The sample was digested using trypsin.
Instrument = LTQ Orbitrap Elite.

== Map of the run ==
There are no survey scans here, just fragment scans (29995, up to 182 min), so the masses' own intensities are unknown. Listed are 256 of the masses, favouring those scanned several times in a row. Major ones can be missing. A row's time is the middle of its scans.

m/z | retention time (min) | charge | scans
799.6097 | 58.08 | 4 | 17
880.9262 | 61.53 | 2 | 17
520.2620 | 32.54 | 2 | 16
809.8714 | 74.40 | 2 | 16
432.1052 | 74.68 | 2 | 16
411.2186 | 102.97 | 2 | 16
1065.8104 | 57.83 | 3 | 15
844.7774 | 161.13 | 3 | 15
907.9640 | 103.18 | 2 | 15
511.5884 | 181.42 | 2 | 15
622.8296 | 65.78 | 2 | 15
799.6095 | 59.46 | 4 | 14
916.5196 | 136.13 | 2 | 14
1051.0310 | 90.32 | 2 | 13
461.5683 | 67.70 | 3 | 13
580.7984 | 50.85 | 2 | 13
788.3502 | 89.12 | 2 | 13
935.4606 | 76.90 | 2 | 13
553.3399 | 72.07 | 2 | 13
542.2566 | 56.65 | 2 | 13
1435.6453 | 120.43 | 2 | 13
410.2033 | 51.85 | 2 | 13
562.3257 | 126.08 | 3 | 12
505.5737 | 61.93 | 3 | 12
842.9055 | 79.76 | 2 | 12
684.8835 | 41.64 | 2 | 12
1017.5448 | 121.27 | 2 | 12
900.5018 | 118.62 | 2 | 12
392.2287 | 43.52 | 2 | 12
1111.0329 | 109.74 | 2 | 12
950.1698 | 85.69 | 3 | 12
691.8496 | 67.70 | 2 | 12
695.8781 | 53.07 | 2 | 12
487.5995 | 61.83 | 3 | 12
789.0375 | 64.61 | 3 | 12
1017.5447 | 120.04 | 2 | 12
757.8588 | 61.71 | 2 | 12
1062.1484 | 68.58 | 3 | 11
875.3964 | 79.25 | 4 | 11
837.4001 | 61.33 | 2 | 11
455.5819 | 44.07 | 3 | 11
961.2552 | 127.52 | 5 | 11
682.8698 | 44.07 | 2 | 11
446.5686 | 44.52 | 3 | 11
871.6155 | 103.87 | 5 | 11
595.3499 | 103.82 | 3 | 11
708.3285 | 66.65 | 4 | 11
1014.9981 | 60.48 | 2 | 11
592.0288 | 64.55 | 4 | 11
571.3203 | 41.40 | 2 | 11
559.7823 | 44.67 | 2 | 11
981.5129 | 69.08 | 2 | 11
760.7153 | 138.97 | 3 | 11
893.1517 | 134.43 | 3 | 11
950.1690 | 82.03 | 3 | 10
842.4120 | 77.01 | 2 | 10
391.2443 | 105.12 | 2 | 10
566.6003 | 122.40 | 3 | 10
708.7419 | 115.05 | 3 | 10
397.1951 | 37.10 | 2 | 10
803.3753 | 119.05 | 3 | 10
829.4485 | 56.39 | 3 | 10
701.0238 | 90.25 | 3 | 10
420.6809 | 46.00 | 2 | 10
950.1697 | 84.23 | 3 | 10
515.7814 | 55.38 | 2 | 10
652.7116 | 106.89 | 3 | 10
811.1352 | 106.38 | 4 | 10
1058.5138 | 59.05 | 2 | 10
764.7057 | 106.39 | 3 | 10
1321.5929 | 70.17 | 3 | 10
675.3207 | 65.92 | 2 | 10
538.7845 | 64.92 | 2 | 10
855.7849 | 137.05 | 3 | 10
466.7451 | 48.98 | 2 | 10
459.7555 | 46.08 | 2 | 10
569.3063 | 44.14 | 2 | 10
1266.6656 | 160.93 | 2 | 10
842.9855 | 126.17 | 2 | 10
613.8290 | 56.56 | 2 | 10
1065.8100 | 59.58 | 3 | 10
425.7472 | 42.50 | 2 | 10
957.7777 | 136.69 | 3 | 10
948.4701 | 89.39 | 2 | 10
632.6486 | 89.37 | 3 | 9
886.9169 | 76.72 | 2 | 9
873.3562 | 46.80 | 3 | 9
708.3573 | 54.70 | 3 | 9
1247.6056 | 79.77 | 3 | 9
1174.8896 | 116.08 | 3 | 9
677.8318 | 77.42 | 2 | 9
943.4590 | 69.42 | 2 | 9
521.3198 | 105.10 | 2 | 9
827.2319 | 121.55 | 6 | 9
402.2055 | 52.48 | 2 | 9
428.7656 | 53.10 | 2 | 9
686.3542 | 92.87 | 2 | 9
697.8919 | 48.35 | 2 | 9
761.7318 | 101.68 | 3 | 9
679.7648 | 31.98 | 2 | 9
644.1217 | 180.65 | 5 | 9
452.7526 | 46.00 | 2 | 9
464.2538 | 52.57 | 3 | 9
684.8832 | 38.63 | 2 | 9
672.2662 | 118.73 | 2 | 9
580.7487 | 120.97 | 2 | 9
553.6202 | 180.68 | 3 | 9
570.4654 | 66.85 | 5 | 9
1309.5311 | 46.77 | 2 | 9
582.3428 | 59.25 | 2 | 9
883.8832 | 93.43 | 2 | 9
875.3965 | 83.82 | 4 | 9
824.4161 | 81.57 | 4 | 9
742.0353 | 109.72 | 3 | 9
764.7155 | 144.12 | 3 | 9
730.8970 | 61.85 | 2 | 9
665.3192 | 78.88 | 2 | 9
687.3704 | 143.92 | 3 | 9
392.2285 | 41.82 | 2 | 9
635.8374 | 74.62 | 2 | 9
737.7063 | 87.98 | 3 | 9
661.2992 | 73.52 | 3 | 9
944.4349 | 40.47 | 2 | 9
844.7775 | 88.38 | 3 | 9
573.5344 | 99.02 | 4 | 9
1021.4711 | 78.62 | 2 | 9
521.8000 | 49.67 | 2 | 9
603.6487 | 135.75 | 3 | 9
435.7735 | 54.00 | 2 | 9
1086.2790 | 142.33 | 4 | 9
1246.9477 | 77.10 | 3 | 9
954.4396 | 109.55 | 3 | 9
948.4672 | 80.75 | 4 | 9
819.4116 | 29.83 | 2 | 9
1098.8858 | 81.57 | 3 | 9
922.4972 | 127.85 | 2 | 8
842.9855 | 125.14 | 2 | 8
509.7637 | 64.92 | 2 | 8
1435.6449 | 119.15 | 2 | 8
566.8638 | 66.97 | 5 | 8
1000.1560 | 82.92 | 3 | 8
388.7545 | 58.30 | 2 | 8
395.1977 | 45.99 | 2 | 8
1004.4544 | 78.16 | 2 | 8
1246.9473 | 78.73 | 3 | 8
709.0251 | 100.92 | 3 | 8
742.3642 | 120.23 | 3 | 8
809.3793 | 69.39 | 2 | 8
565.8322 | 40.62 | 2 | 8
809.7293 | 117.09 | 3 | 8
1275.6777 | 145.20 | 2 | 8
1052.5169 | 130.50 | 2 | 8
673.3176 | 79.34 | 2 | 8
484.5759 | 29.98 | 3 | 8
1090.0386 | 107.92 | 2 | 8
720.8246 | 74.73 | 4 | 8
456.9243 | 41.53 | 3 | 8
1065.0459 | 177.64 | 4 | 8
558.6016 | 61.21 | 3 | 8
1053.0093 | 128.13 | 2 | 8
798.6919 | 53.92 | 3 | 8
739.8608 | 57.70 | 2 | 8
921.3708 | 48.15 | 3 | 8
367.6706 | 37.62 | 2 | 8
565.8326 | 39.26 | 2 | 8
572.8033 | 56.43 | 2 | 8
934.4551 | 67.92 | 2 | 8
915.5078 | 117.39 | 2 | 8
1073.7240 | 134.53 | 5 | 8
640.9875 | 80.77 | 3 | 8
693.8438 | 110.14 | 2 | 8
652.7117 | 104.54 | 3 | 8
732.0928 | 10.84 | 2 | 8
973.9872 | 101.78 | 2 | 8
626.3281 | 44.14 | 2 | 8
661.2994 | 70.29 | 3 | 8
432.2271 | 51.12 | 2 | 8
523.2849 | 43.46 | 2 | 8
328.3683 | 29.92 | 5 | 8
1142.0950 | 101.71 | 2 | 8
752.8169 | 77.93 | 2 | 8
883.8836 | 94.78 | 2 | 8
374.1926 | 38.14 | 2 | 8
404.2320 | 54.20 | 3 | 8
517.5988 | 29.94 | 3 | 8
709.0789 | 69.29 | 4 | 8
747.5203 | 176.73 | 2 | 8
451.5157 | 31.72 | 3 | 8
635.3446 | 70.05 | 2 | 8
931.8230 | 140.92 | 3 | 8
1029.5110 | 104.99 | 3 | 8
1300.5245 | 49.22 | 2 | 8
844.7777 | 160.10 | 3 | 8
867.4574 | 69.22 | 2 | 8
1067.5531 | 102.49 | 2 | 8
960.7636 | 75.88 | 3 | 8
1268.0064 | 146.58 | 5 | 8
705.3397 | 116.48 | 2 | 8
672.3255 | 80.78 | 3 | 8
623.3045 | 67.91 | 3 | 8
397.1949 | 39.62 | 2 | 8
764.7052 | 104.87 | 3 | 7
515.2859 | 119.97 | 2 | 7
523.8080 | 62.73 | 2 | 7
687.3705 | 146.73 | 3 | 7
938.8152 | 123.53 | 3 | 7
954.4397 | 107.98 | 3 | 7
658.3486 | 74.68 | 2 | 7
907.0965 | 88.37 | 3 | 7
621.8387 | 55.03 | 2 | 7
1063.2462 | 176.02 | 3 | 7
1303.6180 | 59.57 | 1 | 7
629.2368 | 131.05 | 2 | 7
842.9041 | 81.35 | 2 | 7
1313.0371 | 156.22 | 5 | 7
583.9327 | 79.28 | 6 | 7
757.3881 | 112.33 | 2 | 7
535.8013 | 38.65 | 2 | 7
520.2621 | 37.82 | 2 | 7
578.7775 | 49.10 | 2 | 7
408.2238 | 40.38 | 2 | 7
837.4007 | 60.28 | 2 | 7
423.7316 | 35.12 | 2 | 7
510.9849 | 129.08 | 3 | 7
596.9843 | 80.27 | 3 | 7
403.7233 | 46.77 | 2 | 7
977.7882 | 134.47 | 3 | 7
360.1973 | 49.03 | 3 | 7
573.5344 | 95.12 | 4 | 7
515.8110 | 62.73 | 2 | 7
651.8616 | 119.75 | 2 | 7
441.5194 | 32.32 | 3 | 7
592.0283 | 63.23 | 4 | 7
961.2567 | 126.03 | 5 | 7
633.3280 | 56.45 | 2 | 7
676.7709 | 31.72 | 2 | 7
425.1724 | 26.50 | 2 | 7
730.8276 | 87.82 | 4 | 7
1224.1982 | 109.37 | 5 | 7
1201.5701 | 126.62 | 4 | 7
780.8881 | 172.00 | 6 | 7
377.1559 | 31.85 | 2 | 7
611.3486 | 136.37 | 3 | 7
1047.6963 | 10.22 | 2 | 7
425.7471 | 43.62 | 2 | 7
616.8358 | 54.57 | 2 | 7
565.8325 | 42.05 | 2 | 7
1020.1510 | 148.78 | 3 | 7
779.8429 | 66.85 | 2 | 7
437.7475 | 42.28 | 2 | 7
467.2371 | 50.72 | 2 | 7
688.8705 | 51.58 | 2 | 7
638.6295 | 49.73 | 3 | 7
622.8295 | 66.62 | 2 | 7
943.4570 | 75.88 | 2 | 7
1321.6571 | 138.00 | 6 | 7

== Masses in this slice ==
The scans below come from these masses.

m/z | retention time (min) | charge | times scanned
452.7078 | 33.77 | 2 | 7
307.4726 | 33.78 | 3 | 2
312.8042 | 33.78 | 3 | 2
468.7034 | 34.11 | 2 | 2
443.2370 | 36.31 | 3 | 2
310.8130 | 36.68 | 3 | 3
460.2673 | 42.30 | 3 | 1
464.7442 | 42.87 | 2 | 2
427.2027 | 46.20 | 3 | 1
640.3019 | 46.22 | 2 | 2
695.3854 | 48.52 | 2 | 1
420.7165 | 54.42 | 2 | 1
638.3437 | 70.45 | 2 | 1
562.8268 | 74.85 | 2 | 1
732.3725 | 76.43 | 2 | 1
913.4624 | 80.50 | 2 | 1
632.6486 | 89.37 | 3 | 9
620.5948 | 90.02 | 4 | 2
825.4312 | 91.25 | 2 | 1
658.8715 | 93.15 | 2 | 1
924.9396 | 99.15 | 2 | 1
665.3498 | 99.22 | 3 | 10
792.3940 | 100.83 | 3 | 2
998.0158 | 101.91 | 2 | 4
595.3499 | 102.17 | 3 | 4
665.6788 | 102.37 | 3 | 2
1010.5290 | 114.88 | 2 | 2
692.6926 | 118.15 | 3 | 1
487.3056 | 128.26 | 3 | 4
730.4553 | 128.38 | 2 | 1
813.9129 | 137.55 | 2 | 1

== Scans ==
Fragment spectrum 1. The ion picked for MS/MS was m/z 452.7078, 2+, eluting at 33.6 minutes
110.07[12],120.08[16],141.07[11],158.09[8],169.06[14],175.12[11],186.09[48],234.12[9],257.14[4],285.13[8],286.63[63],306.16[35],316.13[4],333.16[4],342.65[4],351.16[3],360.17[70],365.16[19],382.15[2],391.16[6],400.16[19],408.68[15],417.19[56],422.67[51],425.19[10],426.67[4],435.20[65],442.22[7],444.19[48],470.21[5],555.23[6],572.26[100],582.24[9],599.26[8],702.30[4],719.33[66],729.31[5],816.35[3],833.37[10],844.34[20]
Putative peptide: ANFHEMR, very high
Annotation: imm H = 110.07, imm F = 120.08, a2 = 158.09, b2-NH3 = 169.06, y1 = 175.12, b2 = 186.09, internal FH-CO = 257.14, internal FH = 285.13, y4^2 = 286.63, y2 = 306.16, b3-NH3 = 316.13, b3 = 333.16, y5-H2O^2 = 351.16, y5^2 = 360.17, y6-NH3^2 = 408.68, y6^2 = 417.19, y3 = 435.20, a4 = 442.22, p-NH3^2 = 444.19, b4 = 470.21, y4-NH3 = 555.23, y4 = 572.26, b5 = 599.26, y5-NH3 = 702.30, y5 = 719.33, y6-NH3 = 816.35, y6 = 833.37

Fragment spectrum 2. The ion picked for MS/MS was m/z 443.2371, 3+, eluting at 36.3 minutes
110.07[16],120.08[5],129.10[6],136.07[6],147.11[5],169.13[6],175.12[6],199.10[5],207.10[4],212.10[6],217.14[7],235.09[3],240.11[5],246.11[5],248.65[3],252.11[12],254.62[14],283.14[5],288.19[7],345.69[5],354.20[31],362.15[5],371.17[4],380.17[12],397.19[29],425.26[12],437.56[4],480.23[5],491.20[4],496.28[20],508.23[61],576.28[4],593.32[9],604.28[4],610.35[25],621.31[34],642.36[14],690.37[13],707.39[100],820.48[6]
Putative peptide: HNQQLPNAHLR, very high
Annotation: imm H = 110.07, y1 = 175.12, internal PN = 212.10, y4^2 = 248.65, b2 = 252.11, b4^2 = 254.62, y6-NH3^2 = 345.69, y6^2 = 354.20, b3-H2O = 362.15, internal NQQ = 371.17, b3 = 380.17, y3 = 425.26, p-NH3^3 = 437.56, a4 = 480.23, b4-NH3 = 491.20, b4 = 508.23, y5-NH3 = 593.32, b5-NH3 = 604.28, y5 = 610.35, b5 = 621.31, y6-NH3 = 690.37, y6 = 707.39, y7 = 820.48

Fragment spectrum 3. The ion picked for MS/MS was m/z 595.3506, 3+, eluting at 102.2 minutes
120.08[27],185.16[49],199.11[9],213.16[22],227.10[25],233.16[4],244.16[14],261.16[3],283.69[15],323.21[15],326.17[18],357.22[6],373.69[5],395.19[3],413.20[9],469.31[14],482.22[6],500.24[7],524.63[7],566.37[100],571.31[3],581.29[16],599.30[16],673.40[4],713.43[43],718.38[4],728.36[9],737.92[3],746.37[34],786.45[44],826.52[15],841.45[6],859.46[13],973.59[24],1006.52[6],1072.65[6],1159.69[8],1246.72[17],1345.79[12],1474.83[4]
Putative peptide: no reliable match

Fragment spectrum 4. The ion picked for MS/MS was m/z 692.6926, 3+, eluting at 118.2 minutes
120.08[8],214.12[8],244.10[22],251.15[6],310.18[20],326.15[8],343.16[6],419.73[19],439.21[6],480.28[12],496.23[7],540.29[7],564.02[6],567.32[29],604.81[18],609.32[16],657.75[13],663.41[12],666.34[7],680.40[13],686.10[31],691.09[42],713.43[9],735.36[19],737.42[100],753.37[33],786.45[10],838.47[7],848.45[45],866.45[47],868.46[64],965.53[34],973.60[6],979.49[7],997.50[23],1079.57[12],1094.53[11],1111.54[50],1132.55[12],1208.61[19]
Putative peptide: GMIHGIGSIVNEMGLSGIYK, very high
Annotation: internal IH = 251.15, y2 = 310.18, internal VNE = 343.16, b4 = 439.21, y4 = 480.28, b5 = 496.23, b11^2 = 540.29, y5 = 567.32, b12^2 = 604.81, b6 = 609.32, b7 = 666.34, y6 = 680.40, b8-H2O = 735.36, y7 = 737.42, b8 = 753.37, b9-H2O = 848.45, b9 = 866.45, y8 = 868.46, b10 = 965.53, y9-H2O = 979.49, y9 = 997.50, b11 = 1079.57, y10-NH3 = 1094.53, y10 = 1111.54, b12 = 1208.61

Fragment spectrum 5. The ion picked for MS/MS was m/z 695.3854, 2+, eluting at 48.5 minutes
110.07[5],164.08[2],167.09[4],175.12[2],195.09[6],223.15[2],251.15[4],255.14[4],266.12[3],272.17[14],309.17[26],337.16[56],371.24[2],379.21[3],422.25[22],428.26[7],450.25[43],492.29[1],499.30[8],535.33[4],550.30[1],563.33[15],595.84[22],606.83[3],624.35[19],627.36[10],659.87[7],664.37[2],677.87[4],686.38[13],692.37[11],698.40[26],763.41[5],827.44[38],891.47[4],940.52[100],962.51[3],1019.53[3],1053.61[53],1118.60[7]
Putative peptide: AAGHILEAQAGVPR, very high
Annotation: imm H = 110.07, internal GH-CO = 167.09, y1 = 175.12, internal GH = 195.09, y2-NH3 = 255.14, internal AGH = 266.12, y2 = 272.17, a4 = 309.17, b4 = 337.16, y3 = 371.24, internal AGHI = 379.21, a5 = 422.25, y4 = 428.26, b5 = 450.25, y5 = 499.30, a6 = 535.33, b6 = 563.33, y11^2 = 595.84, y12^2 = 624.35, y6 = 627.36, y13^2 = 659.87, a7 = 664.37, p-H2O^2 = 686.38, b7 = 692.37, y7 = 698.40, b8 = 763.41, y8 = 827.44, b9 = 891.47, y9 = 940.52, b10 = 962.51, b11 = 1019.53, y10 = 1053.61, b12 = 1118.60

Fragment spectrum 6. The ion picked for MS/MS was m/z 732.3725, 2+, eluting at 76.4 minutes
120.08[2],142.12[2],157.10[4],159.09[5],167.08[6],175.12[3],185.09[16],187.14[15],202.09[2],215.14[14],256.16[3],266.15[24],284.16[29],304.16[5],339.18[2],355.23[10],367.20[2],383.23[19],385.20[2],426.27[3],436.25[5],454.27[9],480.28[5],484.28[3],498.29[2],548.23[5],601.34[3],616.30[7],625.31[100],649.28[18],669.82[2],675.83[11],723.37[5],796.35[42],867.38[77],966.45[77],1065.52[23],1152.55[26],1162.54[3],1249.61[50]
Putative peptide: ITPSVVAFTDEER, very high
Annotation: imm F = 120.08, internal PS-CO = 157.10, internal PS-H2O = 167.08, y1 = 175.12, internal PS = 185.09, a2 = 187.14, b2 = 215.14, internal PSV-H2O = 266.15, internal PSV = 284.16, y2 = 304.16, internal PSVV = 383.23, internal PSVVA = 454.27, b5-H2O = 480.28, b5 = 498.29, y4 = 548.23, internal PSVVAF = 601.34, y11-H2O^2 = 616.30, y11^2 = 625.31, y5 = 649.28, y12^2 = 675.83, p-H2O^2 = 723.37, y6 = 796.35, y7 = 867.38, y8 = 966.45, y9 = 1065.52, y10 = 1152.55, y11 = 1249.61

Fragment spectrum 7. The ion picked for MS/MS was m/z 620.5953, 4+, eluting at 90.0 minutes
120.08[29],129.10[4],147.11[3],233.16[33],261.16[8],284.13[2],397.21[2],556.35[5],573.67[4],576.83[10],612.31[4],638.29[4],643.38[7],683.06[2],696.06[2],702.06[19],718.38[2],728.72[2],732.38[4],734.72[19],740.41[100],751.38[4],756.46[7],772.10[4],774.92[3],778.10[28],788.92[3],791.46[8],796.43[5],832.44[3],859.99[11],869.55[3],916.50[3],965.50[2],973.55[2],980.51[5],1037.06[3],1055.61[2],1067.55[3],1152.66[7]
Putative peptide: FLDGTNLHISTKPGEIISPAQIK, very high
Annotation: imm F = 120.08, y1-H2O = 129.10, y1 = 147.11, a2 = 233.16, b2 = 261.16, internal PGEI = 397.21, y5 = 556.35, y16^3 = 573.67, y11^2 = 576.83, y6 = 643.38, y19^3 = 683.06, y20^3 = 702.06, y21^3 = 740.41, y7 = 756.46, y22^3 = 778.10, y15^2 = 791.46, y16^2 = 859.99, y8 = 869.55, y10 = 1055.61, y11 = 1152.66

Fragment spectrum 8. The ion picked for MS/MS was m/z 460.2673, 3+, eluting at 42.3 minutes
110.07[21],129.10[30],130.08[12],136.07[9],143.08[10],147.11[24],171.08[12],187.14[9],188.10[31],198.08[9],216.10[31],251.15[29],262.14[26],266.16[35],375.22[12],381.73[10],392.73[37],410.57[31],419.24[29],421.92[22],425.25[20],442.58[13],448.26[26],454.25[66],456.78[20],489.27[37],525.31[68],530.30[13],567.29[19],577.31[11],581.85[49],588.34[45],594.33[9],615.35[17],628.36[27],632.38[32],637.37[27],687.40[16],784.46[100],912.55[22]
Putative peptide: NTLHKPVVNIDK as its M+1 isotope, very high
Annotation: imm H = 110.07, y1-H2O = 129.10, y1 = 147.11, a2 = 188.10, b2-H2O = 198.08, b2 = 216.10, internal LH = 251.15, y2 = 262.14, internal HK = 266.16, y3 = 375.22, y7^2 = 392.73, y11^3 = 421.92, p-NH3^3 = 454.25, y8^2 = 456.78, y4 = 489.27, y9^2 = 525.31, b5-NH3 = 577.31, y10^2 = 581.85, y5 = 588.34, b5 = 594.33, y11^2 = 632.38, y6 = 687.40, y7 = 784.46, y8 = 912.55

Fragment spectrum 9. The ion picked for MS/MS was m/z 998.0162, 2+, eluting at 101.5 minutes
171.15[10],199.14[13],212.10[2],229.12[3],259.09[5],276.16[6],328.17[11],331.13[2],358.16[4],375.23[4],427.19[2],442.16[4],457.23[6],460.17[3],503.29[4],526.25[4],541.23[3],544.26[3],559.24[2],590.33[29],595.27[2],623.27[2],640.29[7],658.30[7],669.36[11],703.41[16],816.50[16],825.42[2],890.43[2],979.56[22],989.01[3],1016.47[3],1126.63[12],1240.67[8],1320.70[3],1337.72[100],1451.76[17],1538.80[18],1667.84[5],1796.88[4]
Putative peptide: VVEQ[Deamidated]SNPNFYLISQVTR, very high
Annotation: a2 = 171.15, b2 = 199.14, internal NP = 212.10, internal EQ[Deamidated] = 259.09, y2 = 276.16, internal VEQ[Deamidated] = 358.16, y3 = 375.23, b4 = 457.23, internal EQ[Deamidated]SN = 460.17, y4 = 503.29, b5-H2O = 526.25, b5 = 544.26, y5 = 590.33, b6-H2O = 640.29, b6 = 658.30, y11^2 = 669.36, y6 = 703.41, y7 = 816.50, y14-H2O^2 = 825.42, y15-NH3^2 = 890.43, y8 = 979.56, p-H2O^2 = 989.01, b9 = 1016.47, y9 = 1126.63, y10 = 1240.67, y11-NH3 = 1320.70, y11 = 1337.72, y12 = 1451.76, y13 = 1538.80, y14 = 1667.84, y15 = 1796.88

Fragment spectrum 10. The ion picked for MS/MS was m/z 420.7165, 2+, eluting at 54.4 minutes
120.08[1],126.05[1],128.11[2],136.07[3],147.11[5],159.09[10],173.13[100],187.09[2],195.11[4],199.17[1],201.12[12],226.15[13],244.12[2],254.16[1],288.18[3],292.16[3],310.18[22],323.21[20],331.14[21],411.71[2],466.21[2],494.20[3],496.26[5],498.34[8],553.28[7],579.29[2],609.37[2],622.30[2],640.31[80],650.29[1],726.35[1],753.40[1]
Putative peptide: SISGWYK, very high
Annotation: imm Y = 136.07, y1 = 147.11, imm W = 159.09, a2 = 173.13, b2 = 201.12, y2-H2O = 292.16, y2 = 310.18, internal SGW = 331.14, p-H2O^2 = 411.71, internal SGWY = 494.20, y3 = 496.26, y4 = 553.28, y5-H2O = 622.30, y5 = 640.31, y6 = 753.40

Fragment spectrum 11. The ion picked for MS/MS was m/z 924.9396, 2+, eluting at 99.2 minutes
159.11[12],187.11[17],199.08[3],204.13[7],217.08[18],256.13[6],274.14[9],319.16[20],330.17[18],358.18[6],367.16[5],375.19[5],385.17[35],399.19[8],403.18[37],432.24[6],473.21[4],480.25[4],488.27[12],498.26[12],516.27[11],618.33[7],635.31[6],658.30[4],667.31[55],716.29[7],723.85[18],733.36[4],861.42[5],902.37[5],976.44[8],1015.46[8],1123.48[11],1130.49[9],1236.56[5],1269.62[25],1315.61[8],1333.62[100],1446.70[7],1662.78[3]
Putative peptide: SVSEIKMEYQQQINK + an aluminium ion in place of three protons (+23.958 Da) (site open), low
Annotation: a2 = 159.11, b2 = 187.11, internal SE = 217.08, b3-H2O = 256.13, b3 = 274.14, internal SEI = 330.17, a4 = 375.19, b4-H2O = 385.17, b4 = 403.18, a5 = 488.27, b5-H2O = 498.26, b5 = 516.27, y10-H2O^2 = 658.30, y10^2 = 667.31, y11^2 = 723.85, y10-H2O = 1315.61, y10 = 1333.62, y11 = 1446.70, y13 = 1662.78

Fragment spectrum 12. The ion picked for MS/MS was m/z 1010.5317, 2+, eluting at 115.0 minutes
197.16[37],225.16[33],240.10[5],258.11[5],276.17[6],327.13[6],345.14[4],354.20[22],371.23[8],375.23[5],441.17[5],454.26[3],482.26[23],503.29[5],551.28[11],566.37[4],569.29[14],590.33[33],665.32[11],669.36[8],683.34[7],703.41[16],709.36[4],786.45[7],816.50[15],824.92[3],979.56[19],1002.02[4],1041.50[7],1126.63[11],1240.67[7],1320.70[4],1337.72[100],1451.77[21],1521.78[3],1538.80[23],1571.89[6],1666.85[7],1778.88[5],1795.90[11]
Relative to scan 9, this peptide measures about 25.03 Da heavier. Recurring here: scan 9's y7, y8, y9, y10, y11, y11^2, y12 and y13. Shifted by that mass: scan 9's b4 to 482.26, b5 to 569.29, b6 to 683.34, b9 to 1041.50.
Putative peptide: [Delta:H(2)C(2)]-VVEQSNPNFYLISQVTR, moderate
Annotation: a2 = 197.16, b2 = 225.16, internal EQ-H2O = 240.10, internal EQ = 258.11, y2 = 276.17, internal EQS-H2O = 327.13, internal EQS = 345.14, b3 = 354.20, y3 = 375.23, a4 = 454.26, b4 = 482.26, y4 = 503.29, b5-H2O = 551.28, b5 = 569.29, y5 = 590.33, b6-H2O = 665.32, y11^2 = 669.36, b6 = 683.34, y6 = 703.41, y7 = 816.50, y14-H2O^2 = 824.92, y8 = 979.56, p-NH3^2 = 1002.02, b9 = 1041.50, y9 = 1126.63, y10 = 1240.67, y11-NH3 = 1320.70, y11 = 1337.72, y12 = 1451.77, y13-NH3 = 1521.78, y13 = 1538.80, y14 = 1666.85, y15-NH3 = 1778.88, y15 = 1795.90

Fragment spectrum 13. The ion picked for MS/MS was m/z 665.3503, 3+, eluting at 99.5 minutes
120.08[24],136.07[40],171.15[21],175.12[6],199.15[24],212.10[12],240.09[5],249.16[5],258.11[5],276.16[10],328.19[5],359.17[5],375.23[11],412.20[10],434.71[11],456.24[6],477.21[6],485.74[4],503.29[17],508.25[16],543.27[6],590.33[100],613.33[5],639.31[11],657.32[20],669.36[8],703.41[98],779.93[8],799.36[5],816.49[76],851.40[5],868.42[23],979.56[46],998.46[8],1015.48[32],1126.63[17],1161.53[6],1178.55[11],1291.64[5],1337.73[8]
Compared with scan 9, this peptide measures about 0.99 Da lighter. The peaks in common include that scan's y4, y5, y6, y7, y8, y9, y11 and y11^2. Shifted by that mass: that scan's b5 to 543.27, b6 to 657.32, b9 to 1015.48.
Putative peptide: VVEQSNPNFYLISQVTR, very high
Annotation: imm F = 120.08, imm Y = 136.07, a2 = 171.15, y1 = 175.12, internal NP = 212.10, internal EQ = 258.11, y2 = 276.16, b3 = 328.19, internal PNF = 359.17, y3 = 375.23, y4 = 503.29, b5 = 543.27, y5 = 590.33, b6-H2O = 639.31, b6 = 657.32, y11^2 = 669.36, y6 = 703.41, y7 = 816.49, b8-NH3 = 851.40, b8 = 868.42, y8 = 979.56, b9-NH3 = 998.46, b9 = 1015.48, y9 = 1126.63, b10-NH3 = 1161.53, b10 = 1178.55, b11 = 1291.64, y11 = 1337.73

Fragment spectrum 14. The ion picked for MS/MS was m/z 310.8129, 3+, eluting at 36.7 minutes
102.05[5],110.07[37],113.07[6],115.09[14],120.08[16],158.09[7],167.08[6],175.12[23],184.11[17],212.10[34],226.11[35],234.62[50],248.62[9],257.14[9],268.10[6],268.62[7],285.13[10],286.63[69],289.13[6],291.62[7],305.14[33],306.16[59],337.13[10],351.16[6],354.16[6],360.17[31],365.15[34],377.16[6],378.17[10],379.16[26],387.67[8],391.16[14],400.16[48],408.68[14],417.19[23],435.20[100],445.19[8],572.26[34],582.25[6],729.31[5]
Compared with scan 1, the neutral mass is about 26.02 Da heavier. The peaks in common include that scan's y1, y2, y3, y4, y4^2, y5^2 and y6^2. Shifted by that mass: that scan's b2 to 212.10.
Putative peptide: [Delta:H(2)C(2)]-ANFHEMR, high
Annotation: imm E = 102.05, imm H = 110.07, imm F = 120.08, y1-NH3 = 158.09, y1 = 175.12, a2 = 184.11, b2 = 212.10, b4^2 = 248.62, internal FH-CO = 257.14, internal FH = 285.13, y4^2 = 286.63, y2-NH3 = 289.13, p-NH3^3 = 305.14, y2 = 306.16, y5-H2O^2 = 351.16, y5^2 = 360.17, y6-NH3^2 = 408.68, y6^2 = 417.19, y3 = 435.20, y4 = 572.26

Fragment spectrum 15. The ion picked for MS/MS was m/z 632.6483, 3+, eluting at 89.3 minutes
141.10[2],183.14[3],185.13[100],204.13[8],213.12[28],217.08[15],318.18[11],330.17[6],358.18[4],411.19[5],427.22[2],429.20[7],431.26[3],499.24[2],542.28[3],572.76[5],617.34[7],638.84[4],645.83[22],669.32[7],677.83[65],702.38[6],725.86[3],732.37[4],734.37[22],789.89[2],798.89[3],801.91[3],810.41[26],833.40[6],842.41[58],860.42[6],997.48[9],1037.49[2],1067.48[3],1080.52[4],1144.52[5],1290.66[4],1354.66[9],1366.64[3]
Putative peptide: [Delta:H(2)C(2)]-SVSELPIM[Oxidation]HQDWLNGK, moderate
Annotation: a2 = 185.13, y2 = 204.13, b2 = 213.12, internal SE = 217.08, y3 = 318.18, internal SEL = 330.17, internal PIM[Oxidation] = 358.18, b4-H2O = 411.19, internal SELP = 427.22, b4 = 429.20, y4 = 431.26, y8^2 = 499.24, b5 = 542.28, y9^2 = 572.76, y5 = 617.34, y11-CH4SO^2 = 645.83, y11-NH3^2 = 669.32, y11^2 = 677.83, y12-CH4SO^2 = 702.38, y12-NH3^2 = 725.86, y6 = 732.37, y12^2 = 734.37, y13^2 = 798.89, y14-CH4SO^2 = 810.41, y14-H2O^2 = 833.40, y14^2 = 842.41, y7 = 860.42, y8 = 997.48, y9-CH4SO = 1080.52, y9 = 1144.52, y11-CH4SO = 1290.66, y11 = 1354.66

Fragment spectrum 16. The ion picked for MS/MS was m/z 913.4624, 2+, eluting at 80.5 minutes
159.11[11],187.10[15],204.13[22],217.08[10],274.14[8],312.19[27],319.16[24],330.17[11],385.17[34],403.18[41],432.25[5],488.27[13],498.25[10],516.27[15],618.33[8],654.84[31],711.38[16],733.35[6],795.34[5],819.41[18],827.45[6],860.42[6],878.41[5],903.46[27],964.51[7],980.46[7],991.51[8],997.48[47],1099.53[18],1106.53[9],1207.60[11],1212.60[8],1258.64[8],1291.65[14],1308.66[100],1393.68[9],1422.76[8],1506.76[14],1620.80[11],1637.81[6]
Putative peptide: SVSEIKMEYQQQINK as its M+1 isotope, low
Annotation: b2 = 187.10, b3 = 274.14, internal SEI = 330.17, b4-H2O = 385.17, b4 = 403.18, a5 = 488.27, b5-H2O = 498.25, b5 = 516.27, y14-H2O^2 = 860.42, y10-H2O = 1291.65, y11 = 1422.76, y13-H2O = 1620.80

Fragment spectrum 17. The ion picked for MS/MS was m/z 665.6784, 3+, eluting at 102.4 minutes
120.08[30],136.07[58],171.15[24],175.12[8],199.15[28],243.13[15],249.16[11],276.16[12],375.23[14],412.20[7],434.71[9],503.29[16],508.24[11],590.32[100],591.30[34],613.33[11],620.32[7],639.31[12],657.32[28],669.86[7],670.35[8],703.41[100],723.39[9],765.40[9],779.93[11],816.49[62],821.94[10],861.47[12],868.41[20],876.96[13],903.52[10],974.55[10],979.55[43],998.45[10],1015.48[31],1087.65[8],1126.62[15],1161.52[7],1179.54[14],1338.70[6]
The same neutral mass as scan 9, at another charge. A modification may sit on another residue here, which would move the fragments between the two sites. The peaks in common include that scan's y2, y3, y4, y5, y6, y7, y8 and y9.
Putative peptide: VVEQSNPN[Deamidated]FYLISQVTR, moderate; alternatively VVEQSNPNFYLISQVTR as its M+1 isotope, very low
Annotation, taking the likeliest candidate: imm F = 120.08, imm Y = 136.07, a2 = 171.15, y1 = 175.12, y2 = 276.16, y3 = 375.23, y4 = 503.29, y5 = 590.32, b6-H2O = 639.31, b6 = 657.32, y11^2 = 669.86, y6 = 703.41, y7 = 816.49, y8 = 979.55, b9-H2O = 998.45, y9 = 1126.62, b10-H2O = 1161.52, b10 = 1179.54, y11 = 1338.70

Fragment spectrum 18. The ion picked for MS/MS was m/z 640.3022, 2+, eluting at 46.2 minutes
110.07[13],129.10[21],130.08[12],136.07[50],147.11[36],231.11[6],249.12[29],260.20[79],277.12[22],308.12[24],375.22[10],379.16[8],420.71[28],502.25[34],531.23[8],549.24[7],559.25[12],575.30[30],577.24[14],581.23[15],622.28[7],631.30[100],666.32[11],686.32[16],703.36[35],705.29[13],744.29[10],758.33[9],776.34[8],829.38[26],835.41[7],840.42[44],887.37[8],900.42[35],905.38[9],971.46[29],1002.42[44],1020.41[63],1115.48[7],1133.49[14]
Putative peptide: EFYHQAEDLK, very high
Annotation: imm H = 110.07, y1-H2O = 129.10, y1-NH3 = 130.08, imm Y = 136.07, y1 = 147.11, a2 = 249.12, y2 = 260.20, b2 = 277.12, y3 = 375.22, y7^2 = 420.71, y8^2 = 502.25, a4 = 549.24, y5 = 575.30, b4 = 577.24, p-H2O^2 = 631.30, y6 = 703.36, b6-H2O = 758.33, b6 = 776.34, y7 = 840.42, b7-H2O = 887.37, b7 = 905.38, b8 = 1020.41, b9-H2O = 1115.48, b9 = 1133.49

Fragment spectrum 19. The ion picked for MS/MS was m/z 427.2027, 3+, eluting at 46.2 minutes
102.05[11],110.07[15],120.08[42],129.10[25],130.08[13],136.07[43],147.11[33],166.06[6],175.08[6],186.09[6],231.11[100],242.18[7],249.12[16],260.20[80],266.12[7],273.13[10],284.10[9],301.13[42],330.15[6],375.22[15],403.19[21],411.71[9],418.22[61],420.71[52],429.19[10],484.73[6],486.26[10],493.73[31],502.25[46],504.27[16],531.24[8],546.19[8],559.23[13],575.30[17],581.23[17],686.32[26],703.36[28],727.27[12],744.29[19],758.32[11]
Same neutral mass as scan 18, at another charge and at about the same time. The peaks in common include scan 18's y1, y2, y3, y5, y6, y7^2 and y8^2.
Putative peptide: EFYHQAEDLK, very high
Annotation: a1 = 102.05, imm H = 110.07, imm F = 120.08, y1-H2O = 129.10, imm Y = 136.07, y1 = 147.11, y2-H2O = 242.18, a2 = 249.12, y2 = 260.20, internal HQ = 266.12, internal YH-CO = 273.13, internal YH = 301.13, y3 = 375.22, y7-H2O^2 = 411.71, y7^2 = 420.71, internal YHQ = 429.19, y4-H2O = 486.26, y8-NH3^2 = 493.73, y8^2 = 502.25, y4 = 504.27, b4-H2O = 559.23, y5 = 575.30, y6 = 703.36, b6-H2O = 758.32

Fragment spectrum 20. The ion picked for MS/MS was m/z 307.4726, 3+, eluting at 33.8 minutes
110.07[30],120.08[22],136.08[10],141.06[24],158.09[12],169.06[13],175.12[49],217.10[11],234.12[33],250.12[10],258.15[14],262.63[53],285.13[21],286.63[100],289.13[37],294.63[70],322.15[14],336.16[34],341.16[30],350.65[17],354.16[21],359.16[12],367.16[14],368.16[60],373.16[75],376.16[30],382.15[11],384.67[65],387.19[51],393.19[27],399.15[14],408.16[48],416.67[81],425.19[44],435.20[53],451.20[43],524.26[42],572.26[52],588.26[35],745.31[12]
Compared with scan 1, the neutral mass is about 15.99 Da heavier. Moved by the same mass, divided by the ion's charge: scan 1's y2 to 322.15, y3 to 451.20, y4 to 588.26, y4^2 to 294.63, y5^2 to 368.16.
Putative peptide: ANFHEM[Oxidation]R, very high
Annotation: imm H = 110.07, imm F = 120.08, a2 = 158.09, y3-H2O^2 = 217.10, y2-CH4SO = 258.15, y4-CH4SO^2 = 262.63, y4^2 = 294.63, y2 = 322.15, y5-CH4SO^2 = 336.16, y5-H2O^2 = 359.16, y5^2 = 368.16, y6-CH4SO^2 = 393.19, y6-NH3^2 = 416.67, y6^2 = 425.19, y3 = 451.20, y4-CH4SO = 524.26, y4 = 588.26

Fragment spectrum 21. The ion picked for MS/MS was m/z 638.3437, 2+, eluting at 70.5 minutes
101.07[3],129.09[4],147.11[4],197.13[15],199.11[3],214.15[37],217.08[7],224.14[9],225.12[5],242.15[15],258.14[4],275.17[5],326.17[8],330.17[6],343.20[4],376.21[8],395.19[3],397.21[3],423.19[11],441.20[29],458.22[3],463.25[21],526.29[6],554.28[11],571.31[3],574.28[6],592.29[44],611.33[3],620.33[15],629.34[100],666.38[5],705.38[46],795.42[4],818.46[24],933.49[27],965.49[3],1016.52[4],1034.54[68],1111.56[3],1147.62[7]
Putative peptide: QLTDLIESTQK, very high
Annotation: a1 = 101.07, y1 = 147.11, a2 = 214.15, internal TD = 217.08, b2-H2O = 224.14, b2-NH3 = 225.12, b2 = 242.15, y2-NH3 = 258.14, y2 = 275.17, b3-NH3 = 326.17, internal LTD = 330.17, b3 = 343.20, y3 = 376.21, b4-NH3 = 441.20, b4 = 458.22, y4 = 463.25, b5-NH3 = 554.28, b5 = 571.31, y5-H2O = 574.28, y5 = 592.29, p-H2O^2 = 629.34, b6-H2O = 666.38, y6 = 705.38, b7-H2O = 795.42, y7 = 818.46, y8 = 933.49, y9-H2O = 1016.52, y9 = 1034.54, b10-H2O = 1111.56, y10 = 1147.62

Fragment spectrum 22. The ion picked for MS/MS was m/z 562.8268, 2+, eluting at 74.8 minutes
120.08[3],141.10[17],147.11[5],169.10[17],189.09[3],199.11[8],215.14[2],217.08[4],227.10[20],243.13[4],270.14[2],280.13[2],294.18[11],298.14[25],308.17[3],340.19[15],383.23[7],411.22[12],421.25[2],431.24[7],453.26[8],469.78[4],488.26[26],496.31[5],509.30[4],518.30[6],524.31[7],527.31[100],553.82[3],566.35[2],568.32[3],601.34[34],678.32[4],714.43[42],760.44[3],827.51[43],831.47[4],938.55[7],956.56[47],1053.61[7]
Putative peptide: APELLLGHFK, very high
Annotation: imm F = 120.08, a2 = 141.10, y1 = 147.11, b2 = 169.10, internal PE = 227.10, internal EL = 243.13, a3 = 270.14, b3-H2O = 280.13, y2 = 294.18, b3 = 298.14, internal LGH = 308.17, internal PEL = 340.19, a4 = 383.23, b4 = 411.22, internal LLGH = 421.25, y3 = 431.24, y8-H2O^2 = 469.78, y4 = 488.26, a5 = 496.31, y9-H2O^2 = 518.30, b5 = 524.31, y9^2 = 527.31, p-H2O^2 = 553.82, internal PELLL = 566.35, y5 = 601.34, y6 = 714.43, y7 = 827.51, b8 = 831.47, y8-H2O = 938.55, y8 = 956.56, y9 = 1053.61

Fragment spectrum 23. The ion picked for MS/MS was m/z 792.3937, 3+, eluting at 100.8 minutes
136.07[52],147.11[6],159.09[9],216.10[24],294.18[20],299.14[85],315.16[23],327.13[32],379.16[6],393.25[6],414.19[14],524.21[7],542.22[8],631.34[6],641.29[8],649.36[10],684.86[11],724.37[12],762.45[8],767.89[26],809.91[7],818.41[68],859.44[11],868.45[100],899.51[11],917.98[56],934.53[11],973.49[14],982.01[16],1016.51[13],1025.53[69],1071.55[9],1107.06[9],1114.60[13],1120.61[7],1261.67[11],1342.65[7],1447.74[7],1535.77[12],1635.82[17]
Putative peptide: YYSQVVTSGEFSQHLQQVFK, very high
Annotation: imm Y = 136.07, y1 = 147.11, internal SQ = 216.10, y2 = 294.18, a2 = 299.14, internal SQV = 315.16, b2 = 327.13, internal YSQ = 379.16, y3 = 393.25, b4-H2O = 524.21, b4 = 542.22, y10^2 = 631.34, b5 = 641.29, y5 = 649.36, y12^2 = 724.37, y6 = 762.45, y13^2 = 767.89, y14-NH3^2 = 809.91, y14^2 = 818.41, y15-NH3^2 = 859.44, y7 = 899.51, y18-NH3^2 = 1016.51, y9 = 1114.60, y10 = 1261.67, y12 = 1447.74, y14 = 1635.82

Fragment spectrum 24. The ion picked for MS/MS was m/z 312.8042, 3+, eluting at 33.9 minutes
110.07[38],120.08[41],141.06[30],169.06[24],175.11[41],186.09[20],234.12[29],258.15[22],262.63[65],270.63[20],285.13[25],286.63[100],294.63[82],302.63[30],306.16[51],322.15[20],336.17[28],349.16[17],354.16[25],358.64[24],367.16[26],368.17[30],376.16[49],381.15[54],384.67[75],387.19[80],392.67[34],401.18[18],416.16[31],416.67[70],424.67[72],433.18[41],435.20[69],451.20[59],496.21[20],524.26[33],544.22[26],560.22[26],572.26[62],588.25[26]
Putative peptide: none found

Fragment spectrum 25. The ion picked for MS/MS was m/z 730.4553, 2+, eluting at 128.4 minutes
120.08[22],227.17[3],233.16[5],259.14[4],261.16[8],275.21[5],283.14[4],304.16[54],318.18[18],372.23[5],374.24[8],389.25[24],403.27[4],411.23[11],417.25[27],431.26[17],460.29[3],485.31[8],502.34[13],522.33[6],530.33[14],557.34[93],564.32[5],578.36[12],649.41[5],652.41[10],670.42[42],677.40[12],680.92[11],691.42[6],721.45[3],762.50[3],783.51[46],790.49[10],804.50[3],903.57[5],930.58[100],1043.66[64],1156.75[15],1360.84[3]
Putative peptide: VGFLLFLLPGQKK, very high
Annotation: imm F = 120.08, internal LL = 227.17, internal FL-CO = 233.16, internal FL = 261.16, y2 = 275.21, internal PGQ = 283.14, b3 = 304.16, internal GFL = 318.18, internal FLL = 374.24, a4 = 389.25, y3 = 403.27, internal PGQK = 411.23, b4 = 417.25, internal GFLL = 431.26, y4 = 460.29, a5 = 502.34, y9^2 = 522.33, b5 = 530.33, y5 = 557.34, a6 = 649.41, y11^2 = 652.41, y6 = 670.42, b6 = 677.40, y12^2 = 680.92, p-H2O^2 = 721.45, a7 = 762.50, y7 = 783.51, b7 = 790.49, b8 = 903.57, y8 = 930.58, y9 = 1043.66, y10 = 1156.75, y12 = 1360.84

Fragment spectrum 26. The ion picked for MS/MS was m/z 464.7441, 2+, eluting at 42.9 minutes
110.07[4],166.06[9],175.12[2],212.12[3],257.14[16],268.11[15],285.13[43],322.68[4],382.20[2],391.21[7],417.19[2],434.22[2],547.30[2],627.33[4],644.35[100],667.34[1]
Putative peptide: FHPIMQR, very high
Annotation: imm H = 110.07, y1 = 175.12, a2 = 257.14, b2 = 285.13, y5^2 = 322.68, y6^2 = 391.21, y3-NH3 = 417.19, y3 = 434.22, y4 = 547.30, y5-NH3 = 627.33, y5 = 644.35

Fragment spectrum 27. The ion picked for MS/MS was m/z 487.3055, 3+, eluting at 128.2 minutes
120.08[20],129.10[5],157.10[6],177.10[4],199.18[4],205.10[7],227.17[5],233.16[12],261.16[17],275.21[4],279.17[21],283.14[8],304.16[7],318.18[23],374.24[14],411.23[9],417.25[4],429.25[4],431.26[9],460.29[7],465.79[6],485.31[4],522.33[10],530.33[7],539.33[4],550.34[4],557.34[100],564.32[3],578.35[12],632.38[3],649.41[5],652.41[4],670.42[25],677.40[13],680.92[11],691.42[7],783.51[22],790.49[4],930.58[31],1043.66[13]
Same neutral mass as scan 25, at another charge and at about the same time. The peaks in common include that scan's y5, y6, y7, y8, y9, y9^2, y11^2 and y12^2.
Putative peptide: VGFLLFLLPGQKK, very high
Annotation: imm F = 120.08, a2 = 129.10, b2 = 157.10, internal GF-CO = 177.10, internal LL-CO = 199.18, internal GF = 205.10, internal LL = 227.17, internal FL-CO = 233.16, internal FL = 261.16, y2 = 275.21, y5^2 = 279.17, internal PGQ = 283.14, b3 = 304.16, internal GFL = 318.18, internal FLL = 374.24, internal PGQK = 411.23, b4 = 417.25, internal GFLL = 431.26, y4 = 460.29, y8^2 = 465.79, y9^2 = 522.33, b5 = 530.33, y5 = 557.34, a6 = 649.41, y11^2 = 652.41, y6 = 670.42, b6 = 677.40, y12^2 = 680.92, y7 = 783.51, b7 = 790.49, y8 = 930.58, y9 = 1043.66

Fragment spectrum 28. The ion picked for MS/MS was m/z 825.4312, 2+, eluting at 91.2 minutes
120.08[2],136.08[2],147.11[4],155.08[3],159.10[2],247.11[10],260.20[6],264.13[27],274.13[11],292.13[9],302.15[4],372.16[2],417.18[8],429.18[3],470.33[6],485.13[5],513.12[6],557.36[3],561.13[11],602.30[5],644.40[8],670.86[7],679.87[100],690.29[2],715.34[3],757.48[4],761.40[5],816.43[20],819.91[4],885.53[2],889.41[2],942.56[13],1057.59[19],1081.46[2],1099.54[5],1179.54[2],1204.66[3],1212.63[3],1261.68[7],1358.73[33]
Putative peptide: QYPGFN[Deamidated]GQISSPILK, very high
Annotation: imm F = 120.08, imm Y = 136.08, y1 = 147.11, internal PG = 155.08, y2 = 260.20, b2 = 292.13, internal PGF = 302.15, internal PGFN[Deamidated] = 417.18, b4-NH3 = 429.18, y4 = 470.33, y6 = 644.40, y13-H2O^2 = 670.86, y13^2 = 679.87, b6-H2O = 690.29, y7 = 757.48, y14^2 = 761.40, p-H2O^2 = 816.43, y8 = 885.53, y9 = 942.56, y10 = 1057.59, y11 = 1204.66, y12 = 1261.68, y13 = 1358.73

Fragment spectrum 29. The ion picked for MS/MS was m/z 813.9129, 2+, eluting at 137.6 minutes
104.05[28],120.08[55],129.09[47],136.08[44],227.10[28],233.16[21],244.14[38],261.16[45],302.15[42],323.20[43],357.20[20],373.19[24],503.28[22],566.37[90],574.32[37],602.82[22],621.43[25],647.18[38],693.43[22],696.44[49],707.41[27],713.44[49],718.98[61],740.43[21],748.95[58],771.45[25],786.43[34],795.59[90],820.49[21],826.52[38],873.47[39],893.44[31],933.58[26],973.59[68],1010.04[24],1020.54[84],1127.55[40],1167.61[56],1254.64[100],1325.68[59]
Putative peptide: IGMASFFDALALENK, very high
Annotation: imm M = 104.05, imm F = 120.08, y2 = 261.16, b3 = 302.15, b4 = 373.19, y4 = 503.28, y5 = 574.32, y7-H2O = 740.43, y8 = 873.47, y9 = 1020.54, y10 = 1167.61, y11 = 1254.64, y12 = 1325.68

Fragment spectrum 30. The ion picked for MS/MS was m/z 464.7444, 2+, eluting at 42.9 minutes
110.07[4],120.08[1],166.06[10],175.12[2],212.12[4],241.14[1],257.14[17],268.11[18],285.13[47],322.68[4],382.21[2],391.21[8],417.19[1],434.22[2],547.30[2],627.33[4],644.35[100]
The same precursor as scan 26 and at about the same time. Recurring here: scan 26's b2, y1, y3, y4, y5, y5^2 and y6^2.
Putative peptide: FHPIMQR, very high
Annotation: imm H = 110.07, imm F = 120.08, y1 = 175.12, a2 = 257.14, b2 = 285.13, y5^2 = 322.68, y6^2 = 391.21, y3-NH3 = 417.19, y3 = 434.22, y4 = 547.30, y5-NH3 = 627.33, y5 = 644.35

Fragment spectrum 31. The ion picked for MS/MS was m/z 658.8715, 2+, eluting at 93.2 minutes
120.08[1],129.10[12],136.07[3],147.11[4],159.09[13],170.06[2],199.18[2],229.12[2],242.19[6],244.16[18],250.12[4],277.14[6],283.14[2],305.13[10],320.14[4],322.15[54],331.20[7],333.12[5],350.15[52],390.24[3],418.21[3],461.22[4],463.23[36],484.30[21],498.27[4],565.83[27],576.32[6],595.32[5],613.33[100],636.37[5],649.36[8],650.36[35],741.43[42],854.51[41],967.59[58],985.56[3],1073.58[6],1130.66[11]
Putative peptide: WYLQKPGLSPK, very high
Annotation: y1-H2O = 129.10, imm Y = 136.07, y1 = 147.11, imm W = 159.09, y2 = 244.16, a2 = 322.15, y3 = 331.20, b2 = 350.15, b3 = 463.23, y9^2 = 484.30, y10^2 = 565.83, p-NH3^2 = 650.36, y8 = 854.51, y9 = 967.59, b9 = 1073.58, y10 = 1130.66

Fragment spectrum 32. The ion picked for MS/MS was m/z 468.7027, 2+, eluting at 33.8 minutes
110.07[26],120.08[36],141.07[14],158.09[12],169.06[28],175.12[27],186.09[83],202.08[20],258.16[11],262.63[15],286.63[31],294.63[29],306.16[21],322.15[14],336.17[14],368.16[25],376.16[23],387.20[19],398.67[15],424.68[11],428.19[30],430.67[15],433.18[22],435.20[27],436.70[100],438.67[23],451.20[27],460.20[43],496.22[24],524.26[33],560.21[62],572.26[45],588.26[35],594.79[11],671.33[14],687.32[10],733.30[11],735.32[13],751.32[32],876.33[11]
Putative peptide: not identified

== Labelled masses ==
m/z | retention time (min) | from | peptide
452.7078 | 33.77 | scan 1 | ANFHEMR
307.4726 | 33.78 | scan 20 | ANFHEM[Oxidation]R
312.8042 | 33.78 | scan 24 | unassigned
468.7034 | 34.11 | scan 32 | unassigned
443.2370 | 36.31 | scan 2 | HNQQLPNAHLR
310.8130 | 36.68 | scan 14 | [Delta:H(2)C(2)]-ANFHEMR
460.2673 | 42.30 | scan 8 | NTLHKPVVNIDK as its M+1 isotope
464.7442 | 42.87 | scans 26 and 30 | FHPIMQR
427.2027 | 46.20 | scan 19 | EFYHQAEDLK
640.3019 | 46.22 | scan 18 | EFYHQAEDLK
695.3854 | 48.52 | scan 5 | AAGHILEAQAGVPR
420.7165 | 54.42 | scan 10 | SISGWYK
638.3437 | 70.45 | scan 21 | QLTDLIESTQK
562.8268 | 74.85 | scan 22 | APELLLGHFK
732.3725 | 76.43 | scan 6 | ITPSVVAFTDEER
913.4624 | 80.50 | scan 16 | SVSEIKMEYQQQINK as its M+1 isotope (uncertain)
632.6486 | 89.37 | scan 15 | [Delta:H(2)C(2)]-SVSELPIM[Oxidation]HQDWLNGK (uncertain)
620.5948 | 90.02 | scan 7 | FLDGTNLHISTKPGEIISPAQIK
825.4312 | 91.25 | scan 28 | QYPGFN[Deamidated]GQISSPILK
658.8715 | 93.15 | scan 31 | WYLQKPGLSPK
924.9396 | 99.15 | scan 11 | SVSEIKMEYQQQINK + an aluminium ion in place of three protons (+23.958 Da) (site open) (only a guess)
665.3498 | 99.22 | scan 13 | VVEQSNPNFYLISQVTR
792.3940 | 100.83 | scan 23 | YYSQVVTSGEFSQHLQQVFK
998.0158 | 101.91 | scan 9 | VVEQ[Deamidated]SNPNFYLISQVTR
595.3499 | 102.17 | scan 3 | unassigned
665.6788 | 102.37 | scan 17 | VVEQSNPN[Deamidated]FYLISQVTR (uncertain)
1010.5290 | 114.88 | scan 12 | [Delta:H(2)C(2)]-VVEQSNPNFYLISQVTR (uncertain)
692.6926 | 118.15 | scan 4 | GMIHGIGSIVNEMGLSGIYK
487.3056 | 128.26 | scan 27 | VGFLLFLLPGQKK
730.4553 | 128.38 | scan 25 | VGFLLFLLPGQKK
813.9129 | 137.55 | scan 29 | IGMASFFDALALENK